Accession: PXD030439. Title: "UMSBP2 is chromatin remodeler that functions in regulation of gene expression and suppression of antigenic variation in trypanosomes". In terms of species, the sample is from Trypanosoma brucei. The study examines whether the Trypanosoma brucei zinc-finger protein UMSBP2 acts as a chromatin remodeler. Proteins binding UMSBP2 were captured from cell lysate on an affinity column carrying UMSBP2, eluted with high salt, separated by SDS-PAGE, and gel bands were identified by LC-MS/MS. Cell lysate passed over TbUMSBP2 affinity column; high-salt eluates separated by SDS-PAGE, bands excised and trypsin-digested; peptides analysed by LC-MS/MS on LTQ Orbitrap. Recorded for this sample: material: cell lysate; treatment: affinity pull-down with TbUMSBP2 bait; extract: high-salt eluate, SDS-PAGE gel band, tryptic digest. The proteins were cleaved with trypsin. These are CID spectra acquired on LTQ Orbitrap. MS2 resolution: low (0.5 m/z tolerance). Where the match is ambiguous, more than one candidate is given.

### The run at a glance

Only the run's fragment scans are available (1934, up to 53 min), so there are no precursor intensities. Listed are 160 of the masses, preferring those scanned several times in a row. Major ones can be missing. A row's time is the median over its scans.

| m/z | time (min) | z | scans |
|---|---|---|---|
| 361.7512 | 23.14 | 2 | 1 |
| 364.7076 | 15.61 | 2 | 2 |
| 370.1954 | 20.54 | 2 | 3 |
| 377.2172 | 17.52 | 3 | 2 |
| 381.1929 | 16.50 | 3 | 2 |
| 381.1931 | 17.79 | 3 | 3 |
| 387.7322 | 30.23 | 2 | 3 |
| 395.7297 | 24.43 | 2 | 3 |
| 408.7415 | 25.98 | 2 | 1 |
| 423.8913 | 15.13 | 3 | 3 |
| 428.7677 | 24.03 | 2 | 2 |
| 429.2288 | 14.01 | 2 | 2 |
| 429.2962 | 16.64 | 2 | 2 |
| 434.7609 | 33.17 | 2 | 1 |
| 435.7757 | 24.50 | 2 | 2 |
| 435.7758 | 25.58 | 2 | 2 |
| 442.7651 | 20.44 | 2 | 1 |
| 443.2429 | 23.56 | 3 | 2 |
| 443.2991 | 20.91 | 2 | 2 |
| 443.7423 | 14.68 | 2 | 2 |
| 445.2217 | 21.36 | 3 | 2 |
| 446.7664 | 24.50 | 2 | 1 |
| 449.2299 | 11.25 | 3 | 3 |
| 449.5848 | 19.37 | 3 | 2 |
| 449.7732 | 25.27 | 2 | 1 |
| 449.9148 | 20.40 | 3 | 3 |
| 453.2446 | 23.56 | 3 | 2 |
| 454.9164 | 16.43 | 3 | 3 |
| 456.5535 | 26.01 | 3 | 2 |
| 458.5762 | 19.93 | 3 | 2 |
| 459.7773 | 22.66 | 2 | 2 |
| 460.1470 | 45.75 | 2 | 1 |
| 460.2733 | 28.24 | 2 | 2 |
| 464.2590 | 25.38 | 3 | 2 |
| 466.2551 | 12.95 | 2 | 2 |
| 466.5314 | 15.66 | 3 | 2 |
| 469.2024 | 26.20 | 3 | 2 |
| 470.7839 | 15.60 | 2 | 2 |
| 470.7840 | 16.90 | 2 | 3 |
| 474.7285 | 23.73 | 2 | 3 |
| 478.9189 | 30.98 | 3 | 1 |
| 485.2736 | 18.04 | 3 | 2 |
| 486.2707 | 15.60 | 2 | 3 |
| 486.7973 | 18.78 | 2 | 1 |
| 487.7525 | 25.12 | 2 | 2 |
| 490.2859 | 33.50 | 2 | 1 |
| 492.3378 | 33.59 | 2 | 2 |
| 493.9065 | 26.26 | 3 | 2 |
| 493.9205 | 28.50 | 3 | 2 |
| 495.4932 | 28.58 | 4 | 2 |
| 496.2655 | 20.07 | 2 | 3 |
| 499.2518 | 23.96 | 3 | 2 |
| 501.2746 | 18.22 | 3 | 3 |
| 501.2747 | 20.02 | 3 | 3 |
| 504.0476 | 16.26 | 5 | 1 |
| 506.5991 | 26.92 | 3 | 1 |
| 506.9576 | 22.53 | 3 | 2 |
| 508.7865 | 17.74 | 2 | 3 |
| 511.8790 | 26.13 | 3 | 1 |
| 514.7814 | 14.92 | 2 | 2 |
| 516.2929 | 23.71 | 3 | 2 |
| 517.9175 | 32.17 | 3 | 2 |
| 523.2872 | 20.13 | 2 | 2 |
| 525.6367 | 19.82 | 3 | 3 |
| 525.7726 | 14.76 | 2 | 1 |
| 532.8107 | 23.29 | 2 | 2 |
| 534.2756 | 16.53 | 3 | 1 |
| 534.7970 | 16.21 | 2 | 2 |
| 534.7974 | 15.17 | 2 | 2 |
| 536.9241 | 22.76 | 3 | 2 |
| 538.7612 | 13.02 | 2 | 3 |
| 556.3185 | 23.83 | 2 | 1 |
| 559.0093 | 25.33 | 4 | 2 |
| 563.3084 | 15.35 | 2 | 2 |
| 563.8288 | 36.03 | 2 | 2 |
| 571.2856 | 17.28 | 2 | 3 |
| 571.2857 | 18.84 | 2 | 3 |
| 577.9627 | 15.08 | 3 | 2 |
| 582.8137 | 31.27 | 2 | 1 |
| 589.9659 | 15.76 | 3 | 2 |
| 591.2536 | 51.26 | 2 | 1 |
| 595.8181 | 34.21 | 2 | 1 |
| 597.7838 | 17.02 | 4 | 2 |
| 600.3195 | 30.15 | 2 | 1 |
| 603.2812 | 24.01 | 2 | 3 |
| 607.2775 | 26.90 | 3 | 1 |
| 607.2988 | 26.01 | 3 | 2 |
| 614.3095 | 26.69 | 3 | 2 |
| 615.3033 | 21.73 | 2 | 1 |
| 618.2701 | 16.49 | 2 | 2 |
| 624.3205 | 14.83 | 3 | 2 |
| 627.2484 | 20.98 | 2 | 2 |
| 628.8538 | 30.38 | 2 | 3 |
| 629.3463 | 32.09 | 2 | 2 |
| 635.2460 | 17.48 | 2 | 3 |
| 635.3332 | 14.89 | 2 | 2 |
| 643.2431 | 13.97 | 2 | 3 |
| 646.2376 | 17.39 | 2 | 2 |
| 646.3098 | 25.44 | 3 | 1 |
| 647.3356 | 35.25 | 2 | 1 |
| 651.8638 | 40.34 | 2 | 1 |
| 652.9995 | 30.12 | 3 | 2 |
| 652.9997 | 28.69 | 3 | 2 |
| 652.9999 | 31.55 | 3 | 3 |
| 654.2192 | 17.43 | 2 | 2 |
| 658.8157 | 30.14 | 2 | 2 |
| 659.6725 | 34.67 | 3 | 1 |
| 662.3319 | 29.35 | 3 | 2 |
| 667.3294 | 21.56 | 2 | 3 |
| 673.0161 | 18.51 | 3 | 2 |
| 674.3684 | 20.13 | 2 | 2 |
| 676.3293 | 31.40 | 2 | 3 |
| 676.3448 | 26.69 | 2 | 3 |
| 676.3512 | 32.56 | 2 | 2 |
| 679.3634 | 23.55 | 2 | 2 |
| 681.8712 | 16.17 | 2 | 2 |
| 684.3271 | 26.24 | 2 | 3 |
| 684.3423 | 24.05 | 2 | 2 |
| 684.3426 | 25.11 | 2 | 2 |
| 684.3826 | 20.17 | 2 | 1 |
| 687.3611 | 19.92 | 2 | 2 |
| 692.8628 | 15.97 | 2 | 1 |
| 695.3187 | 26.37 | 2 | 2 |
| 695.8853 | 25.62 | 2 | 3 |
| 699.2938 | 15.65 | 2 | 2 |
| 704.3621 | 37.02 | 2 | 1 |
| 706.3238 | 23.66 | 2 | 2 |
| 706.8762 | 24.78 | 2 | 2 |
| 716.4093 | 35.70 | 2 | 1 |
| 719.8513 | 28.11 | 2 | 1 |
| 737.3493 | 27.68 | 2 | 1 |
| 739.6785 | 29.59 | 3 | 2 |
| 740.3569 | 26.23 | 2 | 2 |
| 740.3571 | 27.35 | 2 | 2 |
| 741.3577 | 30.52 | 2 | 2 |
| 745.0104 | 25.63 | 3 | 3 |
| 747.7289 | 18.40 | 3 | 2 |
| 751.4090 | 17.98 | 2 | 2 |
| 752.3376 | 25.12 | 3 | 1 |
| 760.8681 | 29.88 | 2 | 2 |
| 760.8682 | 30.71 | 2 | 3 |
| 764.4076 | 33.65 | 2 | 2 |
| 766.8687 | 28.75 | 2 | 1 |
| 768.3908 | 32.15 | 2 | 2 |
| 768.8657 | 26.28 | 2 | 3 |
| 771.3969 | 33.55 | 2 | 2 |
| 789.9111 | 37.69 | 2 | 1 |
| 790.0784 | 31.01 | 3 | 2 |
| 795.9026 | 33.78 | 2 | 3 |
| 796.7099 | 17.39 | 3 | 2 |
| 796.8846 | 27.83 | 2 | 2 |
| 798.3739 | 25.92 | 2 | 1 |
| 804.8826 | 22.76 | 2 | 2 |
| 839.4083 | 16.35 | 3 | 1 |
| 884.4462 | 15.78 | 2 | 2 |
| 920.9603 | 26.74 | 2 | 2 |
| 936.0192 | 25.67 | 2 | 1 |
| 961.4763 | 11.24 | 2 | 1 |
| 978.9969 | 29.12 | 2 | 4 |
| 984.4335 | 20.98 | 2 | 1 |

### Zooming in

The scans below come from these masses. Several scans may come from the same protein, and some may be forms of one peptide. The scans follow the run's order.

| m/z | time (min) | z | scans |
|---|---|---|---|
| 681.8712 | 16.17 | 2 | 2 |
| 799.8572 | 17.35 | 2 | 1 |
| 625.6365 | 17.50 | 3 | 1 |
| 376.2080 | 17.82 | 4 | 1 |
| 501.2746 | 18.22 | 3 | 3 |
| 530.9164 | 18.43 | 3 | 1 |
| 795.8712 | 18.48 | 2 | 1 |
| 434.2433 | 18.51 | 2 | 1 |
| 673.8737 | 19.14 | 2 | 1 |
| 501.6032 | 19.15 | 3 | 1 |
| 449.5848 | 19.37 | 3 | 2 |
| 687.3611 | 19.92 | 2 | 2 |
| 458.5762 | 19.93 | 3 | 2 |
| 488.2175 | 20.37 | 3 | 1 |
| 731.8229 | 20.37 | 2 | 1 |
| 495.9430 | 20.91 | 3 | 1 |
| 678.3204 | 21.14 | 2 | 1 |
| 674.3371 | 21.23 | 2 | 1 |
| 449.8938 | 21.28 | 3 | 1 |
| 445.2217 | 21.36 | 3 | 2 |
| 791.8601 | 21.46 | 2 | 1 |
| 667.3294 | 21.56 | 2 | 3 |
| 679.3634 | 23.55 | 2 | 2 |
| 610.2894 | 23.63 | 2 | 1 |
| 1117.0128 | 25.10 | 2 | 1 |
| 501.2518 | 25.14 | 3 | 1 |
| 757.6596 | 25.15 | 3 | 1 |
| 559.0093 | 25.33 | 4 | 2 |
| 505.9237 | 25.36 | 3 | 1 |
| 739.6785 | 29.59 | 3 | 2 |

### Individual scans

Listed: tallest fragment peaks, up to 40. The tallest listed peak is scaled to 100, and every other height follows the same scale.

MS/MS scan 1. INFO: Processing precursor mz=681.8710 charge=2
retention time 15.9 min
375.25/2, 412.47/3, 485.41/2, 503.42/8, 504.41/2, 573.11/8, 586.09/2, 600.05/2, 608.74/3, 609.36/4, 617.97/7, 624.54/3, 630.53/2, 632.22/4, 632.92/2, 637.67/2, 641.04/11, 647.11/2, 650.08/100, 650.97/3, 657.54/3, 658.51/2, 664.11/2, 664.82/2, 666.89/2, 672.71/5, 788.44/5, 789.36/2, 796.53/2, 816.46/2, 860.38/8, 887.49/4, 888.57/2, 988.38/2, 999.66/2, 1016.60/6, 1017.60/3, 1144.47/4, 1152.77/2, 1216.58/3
Interpretation: AM[Oxidation]KEVLGDKVEK
Reliability: 0.99
Annotation:
y3: 375.25
y4: 503.42
y7: 788.44
y8: 887.49
y9: 1016.60
y10 2+: 573.11
b8: 860.38
b9: 988.38
b11: 1216.58
y4-H2O: 485.41
y4 isotope: 504.41
y7 isotope: 789.36
y8 isotope: 888.57
y9 isotope: 1017.60

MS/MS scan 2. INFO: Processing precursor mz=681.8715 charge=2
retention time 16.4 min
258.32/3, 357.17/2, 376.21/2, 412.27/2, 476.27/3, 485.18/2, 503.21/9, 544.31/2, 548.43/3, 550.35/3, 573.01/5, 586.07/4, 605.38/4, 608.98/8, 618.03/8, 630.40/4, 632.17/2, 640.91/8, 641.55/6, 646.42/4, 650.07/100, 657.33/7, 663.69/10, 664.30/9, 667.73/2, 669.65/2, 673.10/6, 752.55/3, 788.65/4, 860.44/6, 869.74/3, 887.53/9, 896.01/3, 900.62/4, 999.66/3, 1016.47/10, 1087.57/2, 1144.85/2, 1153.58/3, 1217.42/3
The same precursor as scan 1. Shared peaks include scan 1's b8, y4, y7, y8, y9 and y10 2+.
Interpretation: AM[Oxidation]KEVLGDKVEK
Reliability: 0.99
Annotation:
y4: 503.21
y7: 788.65
y8: 887.53
y9: 1016.47
y10: 1144.85
y10 2+: 573.01
y11 2+: 646.42
b4: 476.27
b8: 860.44
b10: 1087.57
y3-H2O: 357.17
y6-H2O: 657.33
y9-NH3: 999.66

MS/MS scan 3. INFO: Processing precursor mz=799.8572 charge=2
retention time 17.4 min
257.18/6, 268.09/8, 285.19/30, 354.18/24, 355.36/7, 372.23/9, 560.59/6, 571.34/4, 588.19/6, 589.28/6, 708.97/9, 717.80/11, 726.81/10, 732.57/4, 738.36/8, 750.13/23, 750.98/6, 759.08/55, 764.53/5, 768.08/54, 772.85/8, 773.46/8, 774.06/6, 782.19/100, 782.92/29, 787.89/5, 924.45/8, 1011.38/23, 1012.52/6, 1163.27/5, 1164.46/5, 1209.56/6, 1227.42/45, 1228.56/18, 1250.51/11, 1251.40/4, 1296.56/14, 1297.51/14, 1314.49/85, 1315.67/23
Interpretation: FHSSESGEEM[Oxidation]TTLK
Reliability: 0.99
Annotation:
y6: 738.36
y8: 924.45
y9: 1011.38
y11: 1227.42
y12: 1314.49
b2: 285.19
b3: 372.23
b5: 588.19
y11-H2O: 1209.56
y12-H2O: 1296.56
y12-NH3: 1297.51
b2-NH3: 268.09
b3-H2O: 354.18
a2: 257.18
b13 2+ or y13 2+: 726.81
b3-H2O isotope: 355.36
y9 isotope: 1012.52
y11 isotope: 1228.56
y12 isotope: 1315.67

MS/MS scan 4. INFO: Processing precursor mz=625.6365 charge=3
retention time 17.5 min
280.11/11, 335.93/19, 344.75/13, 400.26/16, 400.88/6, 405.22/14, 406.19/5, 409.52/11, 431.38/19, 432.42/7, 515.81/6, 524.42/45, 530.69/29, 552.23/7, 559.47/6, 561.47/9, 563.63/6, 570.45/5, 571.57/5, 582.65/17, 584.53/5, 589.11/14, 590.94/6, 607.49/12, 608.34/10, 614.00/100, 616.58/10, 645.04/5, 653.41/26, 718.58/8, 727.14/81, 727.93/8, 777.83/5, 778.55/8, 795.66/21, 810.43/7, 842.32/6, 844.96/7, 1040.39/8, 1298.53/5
Interpretation: EGVHFEETEEEKKQR
Reliability: 0.99
Annotation:
y3: 431.38
y4: 559.47
y4 2+: 280.11
y5 2+: 344.75
y6 2+: 409.52
y8 2+: 524.42
y9 2+: 589.11
y10 2+: 653.41
y11 2+: 727.14
y12 2+: 795.66
y12 3+: 530.69
y13 2+: 844.96
y13 3+: 563.63
y14 3+: 582.65
b5: 570.45
b4-H2O: 405.22
b5-H2O: 552.23
b7-H2O: 810.43
b9-H2O: 1040.39
b11-H2O: 1298.53
b13-H2O 2+: 777.83
b4-H2O isotope: 406.19
y3 isotope: 432.42

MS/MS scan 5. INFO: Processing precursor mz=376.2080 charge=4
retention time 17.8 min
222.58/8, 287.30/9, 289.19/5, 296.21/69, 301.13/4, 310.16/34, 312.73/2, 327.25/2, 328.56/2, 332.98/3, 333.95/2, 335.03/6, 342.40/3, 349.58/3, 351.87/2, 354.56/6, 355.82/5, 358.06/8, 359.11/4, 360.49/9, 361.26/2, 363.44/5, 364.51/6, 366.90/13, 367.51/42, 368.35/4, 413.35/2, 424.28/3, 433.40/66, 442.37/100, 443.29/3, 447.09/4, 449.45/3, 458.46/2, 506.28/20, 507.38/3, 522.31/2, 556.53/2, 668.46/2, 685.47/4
Interpretation: KTM[Oxidation]EINTTHAIVK
Reliability: 0.98
Annotation:
y6: 668.46
y8 2+: 442.37
b4: 506.28
b5 2+: 310.16
b6 2+: 367.51
y8-H2O 2+: 433.40
b4 isotope: 507.38

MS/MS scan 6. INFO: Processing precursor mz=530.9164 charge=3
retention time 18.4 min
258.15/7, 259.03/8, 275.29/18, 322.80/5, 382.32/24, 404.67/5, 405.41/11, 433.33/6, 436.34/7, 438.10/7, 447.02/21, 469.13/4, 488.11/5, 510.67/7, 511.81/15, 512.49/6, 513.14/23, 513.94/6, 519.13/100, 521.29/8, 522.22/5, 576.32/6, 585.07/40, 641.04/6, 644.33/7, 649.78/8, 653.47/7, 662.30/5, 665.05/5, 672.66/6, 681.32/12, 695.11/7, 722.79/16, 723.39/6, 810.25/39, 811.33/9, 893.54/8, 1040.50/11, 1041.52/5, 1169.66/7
Against scan 4, the neutral mass is about 284.16 Da lighter. Moved by the same mass, divided by the ion's charge: that scan's y4 to 275.29 (y2 here), y8 2+ to 382.32 (y6 2+ here), y9 2+ to 447.02 (y7 2+ here), y11 2+ to 585.07 (y9 2+ here), y12 2+ to 653.47 (y10 2+ here).
Interpretation: EGVHFEETEEEKK
Reliability: 0.99
Annotation:
y2: 275.29
y5: 662.30
y6 2+: 382.32
y7 2+: 447.02
y9 2+: 585.07
y10 2+: 653.47
y11 3+: 469.13
y12 3+: 488.11
b6-H2O: 681.32
b7-H2O: 810.25
b9-H2O: 1040.50
b11-H2O 2+: 649.78
b7-H2O isotope: 811.33
b9-H2O isotope: 1041.52

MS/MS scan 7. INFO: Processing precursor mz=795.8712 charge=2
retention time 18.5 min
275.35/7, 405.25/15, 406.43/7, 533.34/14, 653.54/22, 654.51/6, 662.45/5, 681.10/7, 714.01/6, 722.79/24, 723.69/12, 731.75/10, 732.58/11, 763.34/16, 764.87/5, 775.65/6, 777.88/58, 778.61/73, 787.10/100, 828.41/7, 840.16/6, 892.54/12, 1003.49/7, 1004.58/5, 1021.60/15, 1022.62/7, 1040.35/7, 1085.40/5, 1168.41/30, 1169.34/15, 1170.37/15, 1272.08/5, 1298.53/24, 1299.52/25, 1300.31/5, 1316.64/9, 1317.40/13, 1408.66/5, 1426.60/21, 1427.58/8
The same neutral mass as scan 6, at another charge and at about the same time. The peaks in common include that scan's y2, y5 and y10 2+.
Interpretation: EGVHFEETEEEKK
Reliability: 0.99
Annotation:
y2: 275.35
y4: 533.34
y5: 662.45
y6: 763.34
y7: 892.54
y8: 1021.60
y9: 1168.41
y10 2+: 653.54
y12 2+: 731.75
b7: 828.41
b11: 1316.64
y8-H2O: 1003.49
b4-H2O: 405.25
b11-H2O: 1298.53
b12-H2O: 1426.60
p-H2O 2+: 787.10
y8 isotope: 1022.62
y9 isotope: 1169.34
b12-H2O isotope: 1427.58

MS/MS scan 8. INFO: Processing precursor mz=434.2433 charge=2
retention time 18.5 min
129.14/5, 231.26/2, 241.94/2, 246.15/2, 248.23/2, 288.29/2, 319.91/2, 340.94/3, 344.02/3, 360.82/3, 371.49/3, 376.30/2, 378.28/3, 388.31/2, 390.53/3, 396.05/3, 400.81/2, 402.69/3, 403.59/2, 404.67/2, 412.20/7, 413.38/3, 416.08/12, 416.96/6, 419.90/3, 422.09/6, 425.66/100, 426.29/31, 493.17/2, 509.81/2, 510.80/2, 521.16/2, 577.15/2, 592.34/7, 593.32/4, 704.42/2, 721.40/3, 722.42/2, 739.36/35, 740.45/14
Interpretation: KFAC[Carbamidomethyl]LTK
Reliability: 0.99
Annotation:
y6: 739.36
y1-H2O: 129.14
b6-NH3: 704.42
p-H2O 2+: 425.66
y6 isotope: 740.45

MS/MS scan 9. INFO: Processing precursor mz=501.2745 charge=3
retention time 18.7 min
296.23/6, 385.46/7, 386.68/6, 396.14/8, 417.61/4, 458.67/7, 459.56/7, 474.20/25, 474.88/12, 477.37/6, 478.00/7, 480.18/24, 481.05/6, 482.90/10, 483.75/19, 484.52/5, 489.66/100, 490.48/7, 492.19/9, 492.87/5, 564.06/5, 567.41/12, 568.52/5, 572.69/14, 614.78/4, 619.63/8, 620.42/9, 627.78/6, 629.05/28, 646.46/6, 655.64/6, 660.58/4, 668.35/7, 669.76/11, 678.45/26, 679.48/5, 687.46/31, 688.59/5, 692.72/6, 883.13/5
Interpretation: KTM[Oxidation]EINTTHAIVK
Reliability: 0.99
Annotation:
y5: 567.41
y6: 668.35
y7 2+: 385.46
y12 2+: 687.46
b10 2+: 572.69
b11 2+: 629.05
b12-H2O 2+ or b12-NH3 2+: 669.76
b12 2+ or y12-H2O 2+: 678.45
y5 isotope: 568.52

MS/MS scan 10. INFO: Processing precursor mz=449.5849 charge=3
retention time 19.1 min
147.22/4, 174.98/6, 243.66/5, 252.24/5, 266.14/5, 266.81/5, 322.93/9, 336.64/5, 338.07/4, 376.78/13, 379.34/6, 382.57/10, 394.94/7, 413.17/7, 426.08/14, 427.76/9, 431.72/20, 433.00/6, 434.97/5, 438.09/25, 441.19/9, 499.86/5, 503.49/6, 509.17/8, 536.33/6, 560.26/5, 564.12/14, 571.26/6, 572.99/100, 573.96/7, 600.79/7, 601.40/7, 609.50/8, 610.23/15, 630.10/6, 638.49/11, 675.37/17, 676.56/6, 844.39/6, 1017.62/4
Against scan 1, this peptide measures about 15.99 Da lighter. Shared peaks include scan 1's y4 and y10 2+. Moved by the same mass: scan 1's b8 to 844.39.
Interpretation: AMKEVLGDKVEK
Reliability: 0.99
Annotation:
y1: 147.22
y4: 503.49
y4 2+: 252.24
y6: 675.37
y6 2+: 338.07
y7 2+: 394.94
y9 2+: 509.17
y10 2+: 572.99
y10 3+: 382.57
y11 2+: 638.49
y11 3+: 426.08
b6 2+: 336.64
b8: 844.39
b10 2+: 536.33
b11 2+: 600.79
y9-H2O 2+: 499.86
y10-H2O 2+: 564.12
a2: 174.98
y6 isotope: 676.56

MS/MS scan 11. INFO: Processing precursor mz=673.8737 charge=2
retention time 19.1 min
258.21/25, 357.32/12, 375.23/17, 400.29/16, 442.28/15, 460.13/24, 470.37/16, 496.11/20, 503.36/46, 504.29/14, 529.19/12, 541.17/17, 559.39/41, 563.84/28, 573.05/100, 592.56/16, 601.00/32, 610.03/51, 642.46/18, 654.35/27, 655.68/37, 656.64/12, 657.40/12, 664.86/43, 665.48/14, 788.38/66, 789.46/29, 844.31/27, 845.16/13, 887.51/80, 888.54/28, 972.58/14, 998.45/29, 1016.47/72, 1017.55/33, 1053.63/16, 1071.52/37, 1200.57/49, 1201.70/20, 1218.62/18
The same neutral mass as scan 10, at another charge and at about the same time. Recurring here: that scan's b8, b11 2+, y4 and y10 2+.
Interpretation: AMKEVLGDKVEK
Reliability: 0.99
Annotation:
y3: 375.23
y4: 503.36
y7: 788.38
y8: 887.51
y9: 1016.47
y10 2+: 573.05
b4: 460.13
b5: 559.39
b8: 844.31
b9: 972.58
b10: 1071.52
b11: 1200.57
b11 2+: 601.00
y9-H2O: 998.45
y10-H2O 2+: 563.84
b4-H2O: 442.28
b5-H2O: 541.17
b6-H2O: 654.35
p-H2O 2+: 664.86
y4 isotope: 504.29
y7 isotope: 789.46
b8 isotope: 845.16
y8 isotope: 888.54
y9 isotope: 1017.55
b11 isotope: 1201.70

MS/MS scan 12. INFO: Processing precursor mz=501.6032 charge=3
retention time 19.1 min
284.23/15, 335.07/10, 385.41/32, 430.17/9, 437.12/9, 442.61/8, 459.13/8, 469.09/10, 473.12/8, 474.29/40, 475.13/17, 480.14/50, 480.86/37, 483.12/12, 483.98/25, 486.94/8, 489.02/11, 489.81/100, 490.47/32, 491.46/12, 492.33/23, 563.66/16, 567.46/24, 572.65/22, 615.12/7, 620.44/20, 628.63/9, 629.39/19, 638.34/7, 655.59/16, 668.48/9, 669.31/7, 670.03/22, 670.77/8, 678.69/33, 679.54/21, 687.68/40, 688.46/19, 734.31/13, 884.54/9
Compared with scan 9, this peptide measures about 0.99 Da heavier. Recurring here: that scan's b10 2+, b11 2+, y5, y6, y7 2+ and y12 2+.
Interpretation: KTM[Oxidation]EIN[Deamidated]TTHAIVK
Reliability: 0.95
Annotation:
y4: 430.17
y5: 567.46
y5 2+: 284.23
y6: 668.48
y6 2+: 335.07
y7 2+: 385.41
y8: 884.54
y8 2+: 442.61
y12 2+: 687.68
y12 3+: 459.13
b6: 734.31
b8 2+: 469.09
b10 2+: 572.65
b11 2+: 629.39
b12 2+: 678.69
y9-H2O 2+: 490.47
b11-H2O 2+: 620.44
b12-H2O 2+: 670.03
y10 2+ or b10-H2O 2+: 563.66

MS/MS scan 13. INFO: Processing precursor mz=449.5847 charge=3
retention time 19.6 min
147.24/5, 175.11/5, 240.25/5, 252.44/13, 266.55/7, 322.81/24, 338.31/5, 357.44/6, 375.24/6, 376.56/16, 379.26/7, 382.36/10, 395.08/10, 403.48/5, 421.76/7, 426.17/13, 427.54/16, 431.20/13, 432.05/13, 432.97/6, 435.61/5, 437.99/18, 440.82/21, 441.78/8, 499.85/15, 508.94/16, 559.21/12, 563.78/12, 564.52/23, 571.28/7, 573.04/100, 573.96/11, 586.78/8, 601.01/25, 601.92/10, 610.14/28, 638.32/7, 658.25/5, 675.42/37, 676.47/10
The same neutral mass as scan 11, at another charge and at about the same time. Shared peaks include that scan's b5, b11 2+, y3 and y10 2+.
Interpretation: AMKEVLGDKVEK
Reliability: 0.99
Annotation:
y1: 147.24
y3: 375.24
y4 2+: 252.44
y6: 675.42
y6 2+: 338.31
y9 2+: 508.94
y10 2+: 573.04
y10 3+: 382.36
y11 2+: 638.32
y11 3+: 426.17
b5: 559.21
b11 2+: 601.01
a2: 175.11
y6 isotope: 676.47

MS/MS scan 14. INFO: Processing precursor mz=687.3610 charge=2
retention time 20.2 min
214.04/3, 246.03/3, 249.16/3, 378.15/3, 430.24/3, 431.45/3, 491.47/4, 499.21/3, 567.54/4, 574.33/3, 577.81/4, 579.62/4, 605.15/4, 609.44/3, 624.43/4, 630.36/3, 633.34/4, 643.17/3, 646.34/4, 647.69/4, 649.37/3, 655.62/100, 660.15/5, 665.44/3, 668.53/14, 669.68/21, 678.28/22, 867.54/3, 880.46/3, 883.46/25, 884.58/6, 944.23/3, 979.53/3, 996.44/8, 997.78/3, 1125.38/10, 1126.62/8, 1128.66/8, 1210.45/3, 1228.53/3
Against scan 12, the neutral mass is about 129.08 Da lighter. The peaks in common include scan 12's y4, y5 and y6. Moved by the same mass: scan 12's b6 to 605.15 (b5 here).
Interpretation: TM[Oxidation]EINTTHAIVK
Reliability: 0.99
Annotation:
y2: 246.03
y4: 430.24
y5: 567.54
y6: 668.53
y8: 883.46
y9: 996.44
y10: 1125.38
b2: 249.16
b3: 378.15
b5: 605.15
b8: 944.23
b10: 1128.66
y9-NH3: 979.53
b11-NH3: 1210.45
p-H2O 2+: 678.28
y8 isotope: 884.58

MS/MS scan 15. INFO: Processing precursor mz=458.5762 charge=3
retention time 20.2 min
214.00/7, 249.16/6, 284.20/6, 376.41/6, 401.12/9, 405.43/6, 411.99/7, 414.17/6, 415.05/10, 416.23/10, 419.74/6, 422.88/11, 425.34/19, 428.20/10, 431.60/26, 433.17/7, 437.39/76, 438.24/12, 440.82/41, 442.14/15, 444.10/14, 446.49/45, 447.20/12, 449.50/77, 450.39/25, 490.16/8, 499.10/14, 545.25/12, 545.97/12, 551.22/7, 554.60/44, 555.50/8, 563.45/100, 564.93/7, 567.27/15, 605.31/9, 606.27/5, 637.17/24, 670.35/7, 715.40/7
Same neutral mass as scan 14, at another charge and at about the same time. Shared peaks include scan 14's b2, b5 and y5.
Interpretation: TM[Oxidation]EINTTHAIVK
Reliability: 0.99
Annotation:
y5: 567.27
y5 2+: 284.20
y8 2+: 442.14
y10 2+: 563.45
y11 2+: 637.17
b2: 249.16
b5: 605.31
b10 2+: 564.93
y9 2+ or b9-H2O 2+: 499.10

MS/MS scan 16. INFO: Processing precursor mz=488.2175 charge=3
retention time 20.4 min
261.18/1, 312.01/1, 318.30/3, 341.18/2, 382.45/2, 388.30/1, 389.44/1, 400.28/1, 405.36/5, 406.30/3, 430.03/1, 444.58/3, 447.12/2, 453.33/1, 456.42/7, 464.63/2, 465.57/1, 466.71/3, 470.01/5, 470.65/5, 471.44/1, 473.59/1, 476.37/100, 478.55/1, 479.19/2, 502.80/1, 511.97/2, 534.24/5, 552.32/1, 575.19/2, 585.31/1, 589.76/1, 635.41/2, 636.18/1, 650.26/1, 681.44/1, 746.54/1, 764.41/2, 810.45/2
Interpretation: EGVHFEETEEEK
Reliability: 0.90
Annotation:
y4: 534.24
y5 2+: 318.30
b8-H2O 2+: 456.42

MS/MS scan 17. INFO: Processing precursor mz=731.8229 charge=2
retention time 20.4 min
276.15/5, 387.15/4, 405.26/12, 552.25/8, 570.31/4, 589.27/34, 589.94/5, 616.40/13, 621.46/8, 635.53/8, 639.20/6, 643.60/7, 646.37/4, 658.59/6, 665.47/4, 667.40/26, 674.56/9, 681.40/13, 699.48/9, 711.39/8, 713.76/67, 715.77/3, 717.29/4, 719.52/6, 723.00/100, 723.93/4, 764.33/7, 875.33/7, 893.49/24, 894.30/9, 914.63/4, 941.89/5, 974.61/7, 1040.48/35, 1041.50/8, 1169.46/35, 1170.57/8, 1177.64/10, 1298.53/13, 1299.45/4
Against scan 7, the neutral mass is about 128.10 Da lighter. Moved by the same mass, divided by the ion's charge: that scan's y6 to 635.53 (y5 here), y7 to 764.33 (y6 here), y8 to 893.49 (y7 here), y9 to 1040.48 (y8 here), y10 2+ to 589.27 (y9 2+ here).
Interpretation: EGVHFEETEEEK
Reliability: 0.99
Annotation:
y2: 276.15
y5: 635.53
y6: 764.33
y7: 893.49
y8: 1040.48
y9: 1177.64
y9 2+: 589.27
y10 2+: 639.20
y11 2+: 667.40
b5: 570.31
b6: 699.48
y3-H2O: 387.15
y7-H2O: 875.33
b5-H2O: 552.25
b6-H2O: 681.40
b10-H2O: 1169.46
b11-H2O: 1298.53
y3 or b4-H2O: 405.26
p-H2O 2+: 723.00
y7 isotope: 894.30
y8 isotope: 1041.50
b10-H2O isotope: 1170.57
b11-H2O isotope: 1299.45

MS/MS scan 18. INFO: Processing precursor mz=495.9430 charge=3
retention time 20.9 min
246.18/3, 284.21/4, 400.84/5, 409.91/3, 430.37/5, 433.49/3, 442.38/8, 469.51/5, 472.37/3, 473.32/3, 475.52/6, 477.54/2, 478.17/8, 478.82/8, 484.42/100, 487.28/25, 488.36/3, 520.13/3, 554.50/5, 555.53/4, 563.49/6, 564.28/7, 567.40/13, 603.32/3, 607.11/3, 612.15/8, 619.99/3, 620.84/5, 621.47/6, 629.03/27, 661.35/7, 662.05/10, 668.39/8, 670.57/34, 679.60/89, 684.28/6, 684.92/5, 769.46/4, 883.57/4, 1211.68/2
Against scan 9, the neutral mass is about 15.99 Da lighter. Shared peaks include that scan's y5 and y6. Shifted by that mass, divided by the ion's charge: scan 9's b10 2+ to 564.28, b11 2+ to 620.84, y12 2+ to 679.60.
Interpretation: KTMEINTTHAIVK
Reliability: 0.99
Annotation:
y2: 246.18
y4: 430.37
y5: 567.40
y5 2+: 284.21
y6: 668.39
y7: 769.46
y8: 883.57
y8 2+: 442.38
y10 2+: 563.49
y11 2+: 629.03
y12 2+: 679.60
b5: 603.32
b7 2+: 409.91
b10 2+: 564.28
b11 2+: 620.84
b12 2+: 670.57
y10-H2O 2+: 554.50
y11-H2O 2+: 619.99
b4-H2O: 472.37
b7-H2O 2+: 400.84
b11-H2O 2+: 612.15
b12-H2O 2+: 661.35

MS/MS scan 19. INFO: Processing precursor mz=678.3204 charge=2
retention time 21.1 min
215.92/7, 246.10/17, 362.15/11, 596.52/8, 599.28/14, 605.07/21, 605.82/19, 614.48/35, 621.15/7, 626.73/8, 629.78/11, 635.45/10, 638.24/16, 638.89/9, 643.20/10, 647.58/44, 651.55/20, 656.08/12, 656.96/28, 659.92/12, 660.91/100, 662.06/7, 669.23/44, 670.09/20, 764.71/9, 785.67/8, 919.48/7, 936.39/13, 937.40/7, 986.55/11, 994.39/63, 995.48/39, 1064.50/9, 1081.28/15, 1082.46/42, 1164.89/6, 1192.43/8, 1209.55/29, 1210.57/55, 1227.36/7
Interpretation: C[Carbamidomethyl]IYYVTGDSKK with a sodium ion in place of a proton (+21.982 Da); the site is not settled
Reliability: 0.90
Annotation:
y3: 362.15
y8: 919.48
y9: 1082.46
b8: 994.39
b9: 1081.28
b10: 1209.55
y9-H2O: 1064.50
b10-NH3: 1192.43
a2: 246.10
p-H2O 2+: 669.23
b8 isotope: 995.48

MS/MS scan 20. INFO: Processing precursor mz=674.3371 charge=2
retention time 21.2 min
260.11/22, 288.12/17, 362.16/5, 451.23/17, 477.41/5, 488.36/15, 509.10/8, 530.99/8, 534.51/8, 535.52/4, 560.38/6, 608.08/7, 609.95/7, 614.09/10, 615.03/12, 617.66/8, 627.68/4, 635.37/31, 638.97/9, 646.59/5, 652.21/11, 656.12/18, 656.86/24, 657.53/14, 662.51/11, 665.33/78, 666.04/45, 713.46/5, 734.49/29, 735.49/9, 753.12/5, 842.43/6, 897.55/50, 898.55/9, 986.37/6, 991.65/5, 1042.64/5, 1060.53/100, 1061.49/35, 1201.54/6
Against scan 19, the neutral mass is about 7.97 Da lighter. Shared peaks include scan 19's y3. Moved by the same mass: that scan's b8 to 986.37, b10 to 1201.54.
Interpretation: C[Propionamide]IYYVTGDSKK
Reliability: 0.75
Annotation:
y3: 362.16
y4: 477.41
y5: 534.51
y6: 635.37
y7: 734.49
y8: 897.55
y9: 1060.53
y9 2+: 530.99
b2: 288.12
b3: 451.23
b5: 713.46
b8: 986.37
b10: 1201.54
y9-H2O: 1042.64
a2: 260.11
p-H2O 2+: 665.33
y7 isotope: 735.49
y8 isotope: 898.55
y9 isotope: 1061.49

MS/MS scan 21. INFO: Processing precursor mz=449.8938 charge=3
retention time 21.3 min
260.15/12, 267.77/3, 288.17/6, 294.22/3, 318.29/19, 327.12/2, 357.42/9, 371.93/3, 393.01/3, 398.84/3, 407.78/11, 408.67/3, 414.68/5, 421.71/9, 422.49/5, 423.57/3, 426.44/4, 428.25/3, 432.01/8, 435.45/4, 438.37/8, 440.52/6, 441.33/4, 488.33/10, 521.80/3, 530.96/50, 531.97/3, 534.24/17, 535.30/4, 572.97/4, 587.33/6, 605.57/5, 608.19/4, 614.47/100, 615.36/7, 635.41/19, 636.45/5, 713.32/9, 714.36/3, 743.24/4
Interpretation: C[Propionamide]IYYVTGDSKK
Reliability: 0.90
Annotation:
y5: 534.24
y5 2+: 267.77
y6: 635.41
y6 2+: 318.29
y9 2+: 530.96
y10 2+: 587.33
b2: 288.17
b4: 614.47
b5: 713.32
b5 2+: 357.42
b6 2+: 407.78
a2: 260.15
y5 isotope: 535.30
b4 isotope: 615.36
y6 isotope: 636.45
b5 isotope: 714.36

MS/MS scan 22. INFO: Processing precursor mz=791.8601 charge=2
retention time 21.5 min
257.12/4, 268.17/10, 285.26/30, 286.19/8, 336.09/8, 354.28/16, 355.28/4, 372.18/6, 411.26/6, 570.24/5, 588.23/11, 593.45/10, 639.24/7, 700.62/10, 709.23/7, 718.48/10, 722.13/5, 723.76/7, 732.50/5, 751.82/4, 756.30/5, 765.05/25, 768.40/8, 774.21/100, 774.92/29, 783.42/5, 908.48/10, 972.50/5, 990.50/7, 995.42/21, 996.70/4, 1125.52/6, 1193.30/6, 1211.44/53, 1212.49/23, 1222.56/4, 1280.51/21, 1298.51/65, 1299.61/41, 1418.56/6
Against scan 3, the neutral mass is about 15.99 Da lighter. Recurring here: scan 3's b2, b3 and b5. Shifted by that mass: scan 3's y8 to 908.48, y9 to 995.42, y11 to 1211.44, y12 to 1298.51.
Interpretation: FHSSESGEEMTTLK
Reliability: 0.99
Annotation:
y5: 593.45
y8: 908.48
y9: 995.42
y11: 1211.44
y12: 1298.51
y13 2+: 718.48
b2: 285.26
b3: 372.18
b5: 588.23
b7: 732.50
b9: 990.50
b11: 1222.56
y12-H2O: 1280.51
b2-NH3: 268.17
b3-H2O: 354.28
b5-H2O: 570.24
b9-H2O: 972.50
a2: 257.12
b3-H2O isotope: 355.28
y11 isotope: 1212.49
y12 isotope: 1299.61

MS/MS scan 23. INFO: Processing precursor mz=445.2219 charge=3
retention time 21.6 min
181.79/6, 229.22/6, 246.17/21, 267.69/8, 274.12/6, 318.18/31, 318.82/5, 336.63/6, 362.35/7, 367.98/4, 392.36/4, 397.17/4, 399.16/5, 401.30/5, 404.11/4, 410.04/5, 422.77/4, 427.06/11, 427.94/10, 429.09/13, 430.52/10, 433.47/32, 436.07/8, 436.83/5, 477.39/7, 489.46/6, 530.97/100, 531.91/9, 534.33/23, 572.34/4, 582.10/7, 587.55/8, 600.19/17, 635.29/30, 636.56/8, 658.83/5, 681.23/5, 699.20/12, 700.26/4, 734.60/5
Compared with scan 21, this peptide measures about 14.02 Da lighter. Recurring here: that scan's y5, y5 2+, y6, y6 2+, y9 2+ and y10 2+. Moved by the same mass: that scan's b2 to 274.12, b4 to 600.19, b5 to 699.20.
Interpretation: C[Carbamidomethyl]IYYVTGDSKK
Reliability: 0.99
Annotation:
y3: 362.35
y4: 477.39
y5: 534.33
y5 2+: 267.69
y6: 635.29
y6 2+: 318.18
y7: 734.60
y7 2+: 367.98
y9 2+: 530.97
y10 2+: 587.55
b2: 274.12
b4: 600.19
b5: 699.20
b7 2+: 429.09
a2: 246.17
b5 isotope: 700.26

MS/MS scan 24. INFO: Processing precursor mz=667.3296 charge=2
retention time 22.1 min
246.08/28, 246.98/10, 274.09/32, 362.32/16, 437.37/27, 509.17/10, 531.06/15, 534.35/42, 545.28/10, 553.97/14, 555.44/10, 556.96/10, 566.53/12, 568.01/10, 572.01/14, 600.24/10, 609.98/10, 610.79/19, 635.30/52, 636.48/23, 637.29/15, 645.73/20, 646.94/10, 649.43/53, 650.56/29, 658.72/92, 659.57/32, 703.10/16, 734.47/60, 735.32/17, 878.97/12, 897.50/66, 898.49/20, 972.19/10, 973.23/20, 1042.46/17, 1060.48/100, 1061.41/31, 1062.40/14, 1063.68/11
Same neutral mass as scan 23, in a different charge state and at about the same time. Shared peaks include scan 23's b2, b4, y3, y5, y6, y7 and y9 2+.
Interpretation: C[Carbamidomethyl]IYYVTGDSKK
Reliability: 0.99
Annotation:
y3: 362.32
y5: 534.35
y6: 635.30
y7: 734.47
y8: 897.50
y9: 1060.48
y9 2+: 531.06
b2: 274.09
b3: 437.37
b4: 600.24
a2: 246.08
y9-H2O or b9-NH3: 1042.46
p-H2O 2+: 658.72
y6 isotope: 636.48
y7 isotope: 735.32
y8 isotope: 898.49
y9 isotope: 1061.41

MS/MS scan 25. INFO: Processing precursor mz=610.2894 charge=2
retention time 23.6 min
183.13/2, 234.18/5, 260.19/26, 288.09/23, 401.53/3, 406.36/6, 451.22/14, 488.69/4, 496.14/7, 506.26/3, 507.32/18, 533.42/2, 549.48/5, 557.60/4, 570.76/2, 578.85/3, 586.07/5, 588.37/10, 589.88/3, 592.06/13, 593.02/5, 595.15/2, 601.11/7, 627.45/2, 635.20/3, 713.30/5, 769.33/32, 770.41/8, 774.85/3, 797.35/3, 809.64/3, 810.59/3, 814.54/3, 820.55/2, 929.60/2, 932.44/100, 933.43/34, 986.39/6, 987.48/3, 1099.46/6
Against scan 21, this peptide measures about 128.10 Da lighter. Recurring here: that scan's b2 and b5. Moved by the same mass: that scan's y6 to 507.32 (y5 here).
Interpretation: C[Propionamide]IYYVTGDSK
Reliability: 0.75
Annotation:
y2: 234.18
y5: 507.32
y7: 769.33
y8: 932.44
b2: 288.09
b3: 451.22
b5: 713.30
b8: 986.39
y6-H2O: 588.37
b6-NH3: 797.35
a2: 260.19
y7 isotope: 770.41
y8 isotope: 933.43
b8 isotope: 987.48

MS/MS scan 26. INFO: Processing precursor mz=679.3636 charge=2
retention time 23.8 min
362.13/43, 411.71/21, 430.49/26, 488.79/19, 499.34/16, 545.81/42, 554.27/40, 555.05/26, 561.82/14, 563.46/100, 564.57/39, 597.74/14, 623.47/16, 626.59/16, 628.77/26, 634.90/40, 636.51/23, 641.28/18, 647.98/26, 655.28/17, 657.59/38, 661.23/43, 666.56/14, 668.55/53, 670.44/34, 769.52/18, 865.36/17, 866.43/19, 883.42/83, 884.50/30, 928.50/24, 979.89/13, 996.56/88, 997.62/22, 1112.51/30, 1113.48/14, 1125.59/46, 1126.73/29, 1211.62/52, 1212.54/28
Relative to scan 14, the neutral mass is about 15.99 Da lighter. Shared peaks include that scan's y4, y6, y8, y9 and y10. Moved by the same mass: that scan's b3 to 362.13, b8 to 928.50, b10 to 1112.51.
Interpretation: TMEINTTHAIVK
Reliability: 0.99
Annotation:
y4: 430.49
y6: 668.55
y7: 769.52
y8: 883.42
y9: 996.56
y10: 1125.59
y10 2+: 563.46
y11 2+: 628.77
b3: 362.13
b8: 928.50
b10: 1112.51
b11: 1211.62
y8-NH3: 866.43
p-H2O 2+: 670.44
y8 isotope: 884.50
y9 isotope: 997.62
b10 isotope: 1113.48
y10 isotope: 1126.73
b11 isotope: 1212.54

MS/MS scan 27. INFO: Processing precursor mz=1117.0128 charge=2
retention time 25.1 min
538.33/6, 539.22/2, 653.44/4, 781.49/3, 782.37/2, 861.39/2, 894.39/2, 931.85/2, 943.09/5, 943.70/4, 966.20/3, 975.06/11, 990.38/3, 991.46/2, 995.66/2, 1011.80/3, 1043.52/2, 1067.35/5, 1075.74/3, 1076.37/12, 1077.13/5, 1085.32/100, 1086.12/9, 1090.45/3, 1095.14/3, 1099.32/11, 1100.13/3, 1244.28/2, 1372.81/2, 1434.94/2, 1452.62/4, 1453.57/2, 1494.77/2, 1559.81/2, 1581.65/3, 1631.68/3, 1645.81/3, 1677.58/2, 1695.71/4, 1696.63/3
Interpretation: FHSSESGEEM[Oxidation]TTLKDYVTR
Reliability: 0.99
Annotation:
y4: 538.33
y5: 653.44
y6: 781.49
y8: 995.66
y14: 1645.81
y17 2+: 975.06
b8: 861.39
b9: 990.38
b13: 1452.62
b15: 1695.71
y4 isotope: 539.22
y6 isotope: 782.37
b9 isotope: 991.46
b13 isotope: 1453.57
b15 isotope: 1696.63

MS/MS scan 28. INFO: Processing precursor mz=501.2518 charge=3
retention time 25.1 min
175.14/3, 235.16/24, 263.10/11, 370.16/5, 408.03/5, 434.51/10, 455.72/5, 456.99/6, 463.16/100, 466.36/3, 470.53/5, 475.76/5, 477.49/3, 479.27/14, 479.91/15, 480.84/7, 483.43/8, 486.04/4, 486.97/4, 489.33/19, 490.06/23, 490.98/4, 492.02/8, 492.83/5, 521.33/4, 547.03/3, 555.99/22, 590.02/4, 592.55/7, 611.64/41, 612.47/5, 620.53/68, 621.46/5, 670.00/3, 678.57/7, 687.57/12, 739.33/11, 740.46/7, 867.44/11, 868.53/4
Interpretation: DFEDKKFAC[Carbamidomethyl]LTK
Reliability: 0.99
Annotation:
y4: 521.33
y6: 739.33
y6 2+: 370.16
y7: 867.44
y7 2+: 434.51
y9 2+: 555.99
y10 2+: 620.53
y11 3+: 463.16
b2: 263.10
b7 2+: 455.72
b11 2+: 678.57
a2: 235.16
a4: 479.27
y8-H2O 2+ or b4-H2O: 489.33
y6 isotope: 740.46
y7 isotope: 868.53

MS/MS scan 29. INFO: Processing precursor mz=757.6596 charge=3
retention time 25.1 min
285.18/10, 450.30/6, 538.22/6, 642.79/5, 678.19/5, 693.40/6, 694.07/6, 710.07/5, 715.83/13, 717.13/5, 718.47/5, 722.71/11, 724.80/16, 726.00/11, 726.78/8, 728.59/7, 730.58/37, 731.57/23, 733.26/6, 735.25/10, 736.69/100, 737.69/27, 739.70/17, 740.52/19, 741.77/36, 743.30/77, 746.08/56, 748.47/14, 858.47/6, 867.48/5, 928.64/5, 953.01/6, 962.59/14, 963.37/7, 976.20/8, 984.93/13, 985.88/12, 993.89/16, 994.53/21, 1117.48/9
Interpretation: unknown

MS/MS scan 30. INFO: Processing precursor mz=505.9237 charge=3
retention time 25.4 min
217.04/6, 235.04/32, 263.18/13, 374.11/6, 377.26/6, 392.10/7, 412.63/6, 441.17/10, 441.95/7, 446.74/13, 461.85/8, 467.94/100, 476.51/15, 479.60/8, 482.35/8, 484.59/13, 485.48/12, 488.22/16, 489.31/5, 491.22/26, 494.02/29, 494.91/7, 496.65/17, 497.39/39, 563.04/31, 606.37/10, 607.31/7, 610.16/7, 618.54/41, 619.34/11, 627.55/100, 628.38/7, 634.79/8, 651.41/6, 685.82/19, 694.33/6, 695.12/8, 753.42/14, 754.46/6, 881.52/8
Against scan 28, the neutral mass is about 14.02 Da heavier. Shared peaks include scan 28's b2. Shifted by that mass, divided by the ion's charge: that scan's b11 2+ to 685.82, y6 to 753.42, y6 2+ to 377.26, y7 to 881.52, y7 2+ to 441.17.
Interpretation: DFEDKKFAC[Propionamide]LTK
Reliability: 0.70
Annotation:
y5: 606.37
y6: 753.42
y6 2+: 377.26
y7: 881.52
y7 2+: 441.17
y9 2+: 563.04
y10 2+: 627.55
y11 3+: 467.94
b2: 263.18
b3: 392.10
b8 2+: 491.22
b10 2+: 634.79
b11 2+: 685.82
y10-H2O 2+: 618.54
b3-H2O: 374.11
b7-H2O 2+: 446.74
b8-H2O 2+: 482.35
a2: 235.04
y6 isotope: 754.46

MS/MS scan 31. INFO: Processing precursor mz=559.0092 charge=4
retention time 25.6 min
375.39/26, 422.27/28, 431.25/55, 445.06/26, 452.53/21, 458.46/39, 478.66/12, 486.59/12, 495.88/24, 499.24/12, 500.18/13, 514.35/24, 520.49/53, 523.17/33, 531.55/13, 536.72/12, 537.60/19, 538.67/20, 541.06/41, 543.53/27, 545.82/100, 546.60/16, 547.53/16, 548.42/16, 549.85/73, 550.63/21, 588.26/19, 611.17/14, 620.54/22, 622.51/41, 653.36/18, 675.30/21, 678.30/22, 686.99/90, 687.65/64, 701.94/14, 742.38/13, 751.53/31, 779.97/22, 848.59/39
Interpretation: FHSSESGEEM[Oxidation]TTLKDYVTR
Reliability: 0.99
Annotation:
y3: 375.39
y5: 653.36
y10 2+: 622.51
y11 2+: 686.99
y11 3+: 458.46
y12 2+: 751.53
y13 2+: 779.97
b5: 588.26
b6: 675.30
b8 2+: 431.25
b9 2+: 495.88
b15 2+: 848.59

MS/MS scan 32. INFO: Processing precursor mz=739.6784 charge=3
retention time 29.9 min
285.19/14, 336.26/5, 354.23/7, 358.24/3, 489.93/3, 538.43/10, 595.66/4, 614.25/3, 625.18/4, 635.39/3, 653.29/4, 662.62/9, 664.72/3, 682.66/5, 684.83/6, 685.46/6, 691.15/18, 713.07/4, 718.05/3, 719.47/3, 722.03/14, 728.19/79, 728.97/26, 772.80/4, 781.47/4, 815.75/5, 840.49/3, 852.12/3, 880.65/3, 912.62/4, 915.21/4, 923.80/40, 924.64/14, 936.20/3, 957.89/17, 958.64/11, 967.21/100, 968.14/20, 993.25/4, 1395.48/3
Against scan 27, the neutral mass is about 16.00 Da lighter. Shared peaks include that scan's y4 and y6. Moved by the same mass, divided by the ion's charge: that scan's y17 2+ to 967.21.
Interpretation: FHSSESGEEMTTLKDYVTR
Reliability: 0.90
Annotation:
y4: 538.43
y6: 781.47
y10 2+: 614.25
y14 2+: 815.75
y16 2+: 923.80
y17 2+: 967.21
y18 3+: 691.15
b2: 285.19
b12 2+: 662.62
b15 2+: 840.49
y3-NH3: 358.24
y5-H2O: 635.39
y17-H2O 2+: 957.89
b3-H2O: 354.23

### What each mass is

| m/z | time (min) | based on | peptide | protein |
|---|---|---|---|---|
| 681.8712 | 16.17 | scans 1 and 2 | AM[Oxidation]KEVLGDKVEK | HSP83 |
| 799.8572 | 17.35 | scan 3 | FHSSESGEEM[Oxidation]TTLK | HSP83 |
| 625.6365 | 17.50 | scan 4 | EGVHFEETEEEKKQR | HSP83 |
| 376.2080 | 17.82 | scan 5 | KTM[Oxidation]EINTTHAIVK | HSP83 |
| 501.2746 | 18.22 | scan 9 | KTM[Oxidation]EINTTHAIVK | HSP83 |
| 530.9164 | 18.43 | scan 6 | EGVHFEETEEEKK | HSP83 |
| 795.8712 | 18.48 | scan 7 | EGVHFEETEEEKK | HSP83 |
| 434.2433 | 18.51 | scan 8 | KFAC[Carbamidomethyl]LTK | HSP83 |
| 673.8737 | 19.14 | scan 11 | AMKEVLGDKVEK | HSP83 |
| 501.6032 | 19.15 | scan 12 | KTM[Oxidation]EIN[Deamidated]TTHAIVK | HSP83 |
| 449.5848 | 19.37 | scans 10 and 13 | AMKEVLGDKVEK | HSP83 |
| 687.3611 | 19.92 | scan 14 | TM[Oxidation]EINTTHAIVK | HSP83 |
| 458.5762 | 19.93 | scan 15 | TM[Oxidation]EINTTHAIVK | HSP83 |
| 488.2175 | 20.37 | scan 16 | EGVHFEETEEEK | HSP83 |
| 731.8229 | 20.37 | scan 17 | EGVHFEETEEEK | HSP83 |
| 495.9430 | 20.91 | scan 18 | KTMEINTTHAIVK | HSP83 |
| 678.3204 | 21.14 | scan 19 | C[Carbamidomethyl]IYYVTGDSKK with a sodium ion in place of a proton (+21.982 Da); the site is not settled | HSP83 |
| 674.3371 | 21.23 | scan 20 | C[Propionamide]IYYVTGDSKK (uncertain) | HSP83, if the peptide is right |
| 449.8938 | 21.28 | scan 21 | C[Propionamide]IYYVTGDSKK | HSP83 |
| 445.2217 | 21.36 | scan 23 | C[Carbamidomethyl]IYYVTGDSKK | HSP83 |
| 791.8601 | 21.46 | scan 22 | FHSSESGEEMTTLK | HSP83 |
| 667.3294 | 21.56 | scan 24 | C[Carbamidomethyl]IYYVTGDSKK | HSP83 |
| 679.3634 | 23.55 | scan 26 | TMEINTTHAIVK | HSP83 |
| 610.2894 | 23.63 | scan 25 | C[Propionamide]IYYVTGDSK (uncertain) | HSP83, if the peptide is right |
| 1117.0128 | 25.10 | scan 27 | FHSSESGEEM[Oxidation]TTLKDYVTR | HSP83 |
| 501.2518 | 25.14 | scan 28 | DFEDKKFAC[Carbamidomethyl]LTK | HSP83 |
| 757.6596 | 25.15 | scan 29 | unknown | - |
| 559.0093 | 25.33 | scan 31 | FHSSESGEEM[Oxidation]TTLKDYVTR | HSP83 |
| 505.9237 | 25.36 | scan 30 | DFEDKKFAC[Propionamide]LTK (uncertain) | HSP83, if the peptide is right |
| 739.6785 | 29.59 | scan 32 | FHSSESGEEMTTLKDYVTR | HSP83 |

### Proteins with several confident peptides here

- Scans 1, 2, 3, 4, 5, 6, 7, 8, 9, 10, 11, 12, 13, 14, 15, 16, 17, 18, 19, 21, 22, 23, 24, 26, 27, 28, 31 and 32: 11 peptides of Heat shock protein 83 (HSP83, P12861). These scans cover residues 440-458, 465-475, 510-536, 549-560 and 607-619 of its 703 residues. Scans 20, 25 and 30 may belong here too.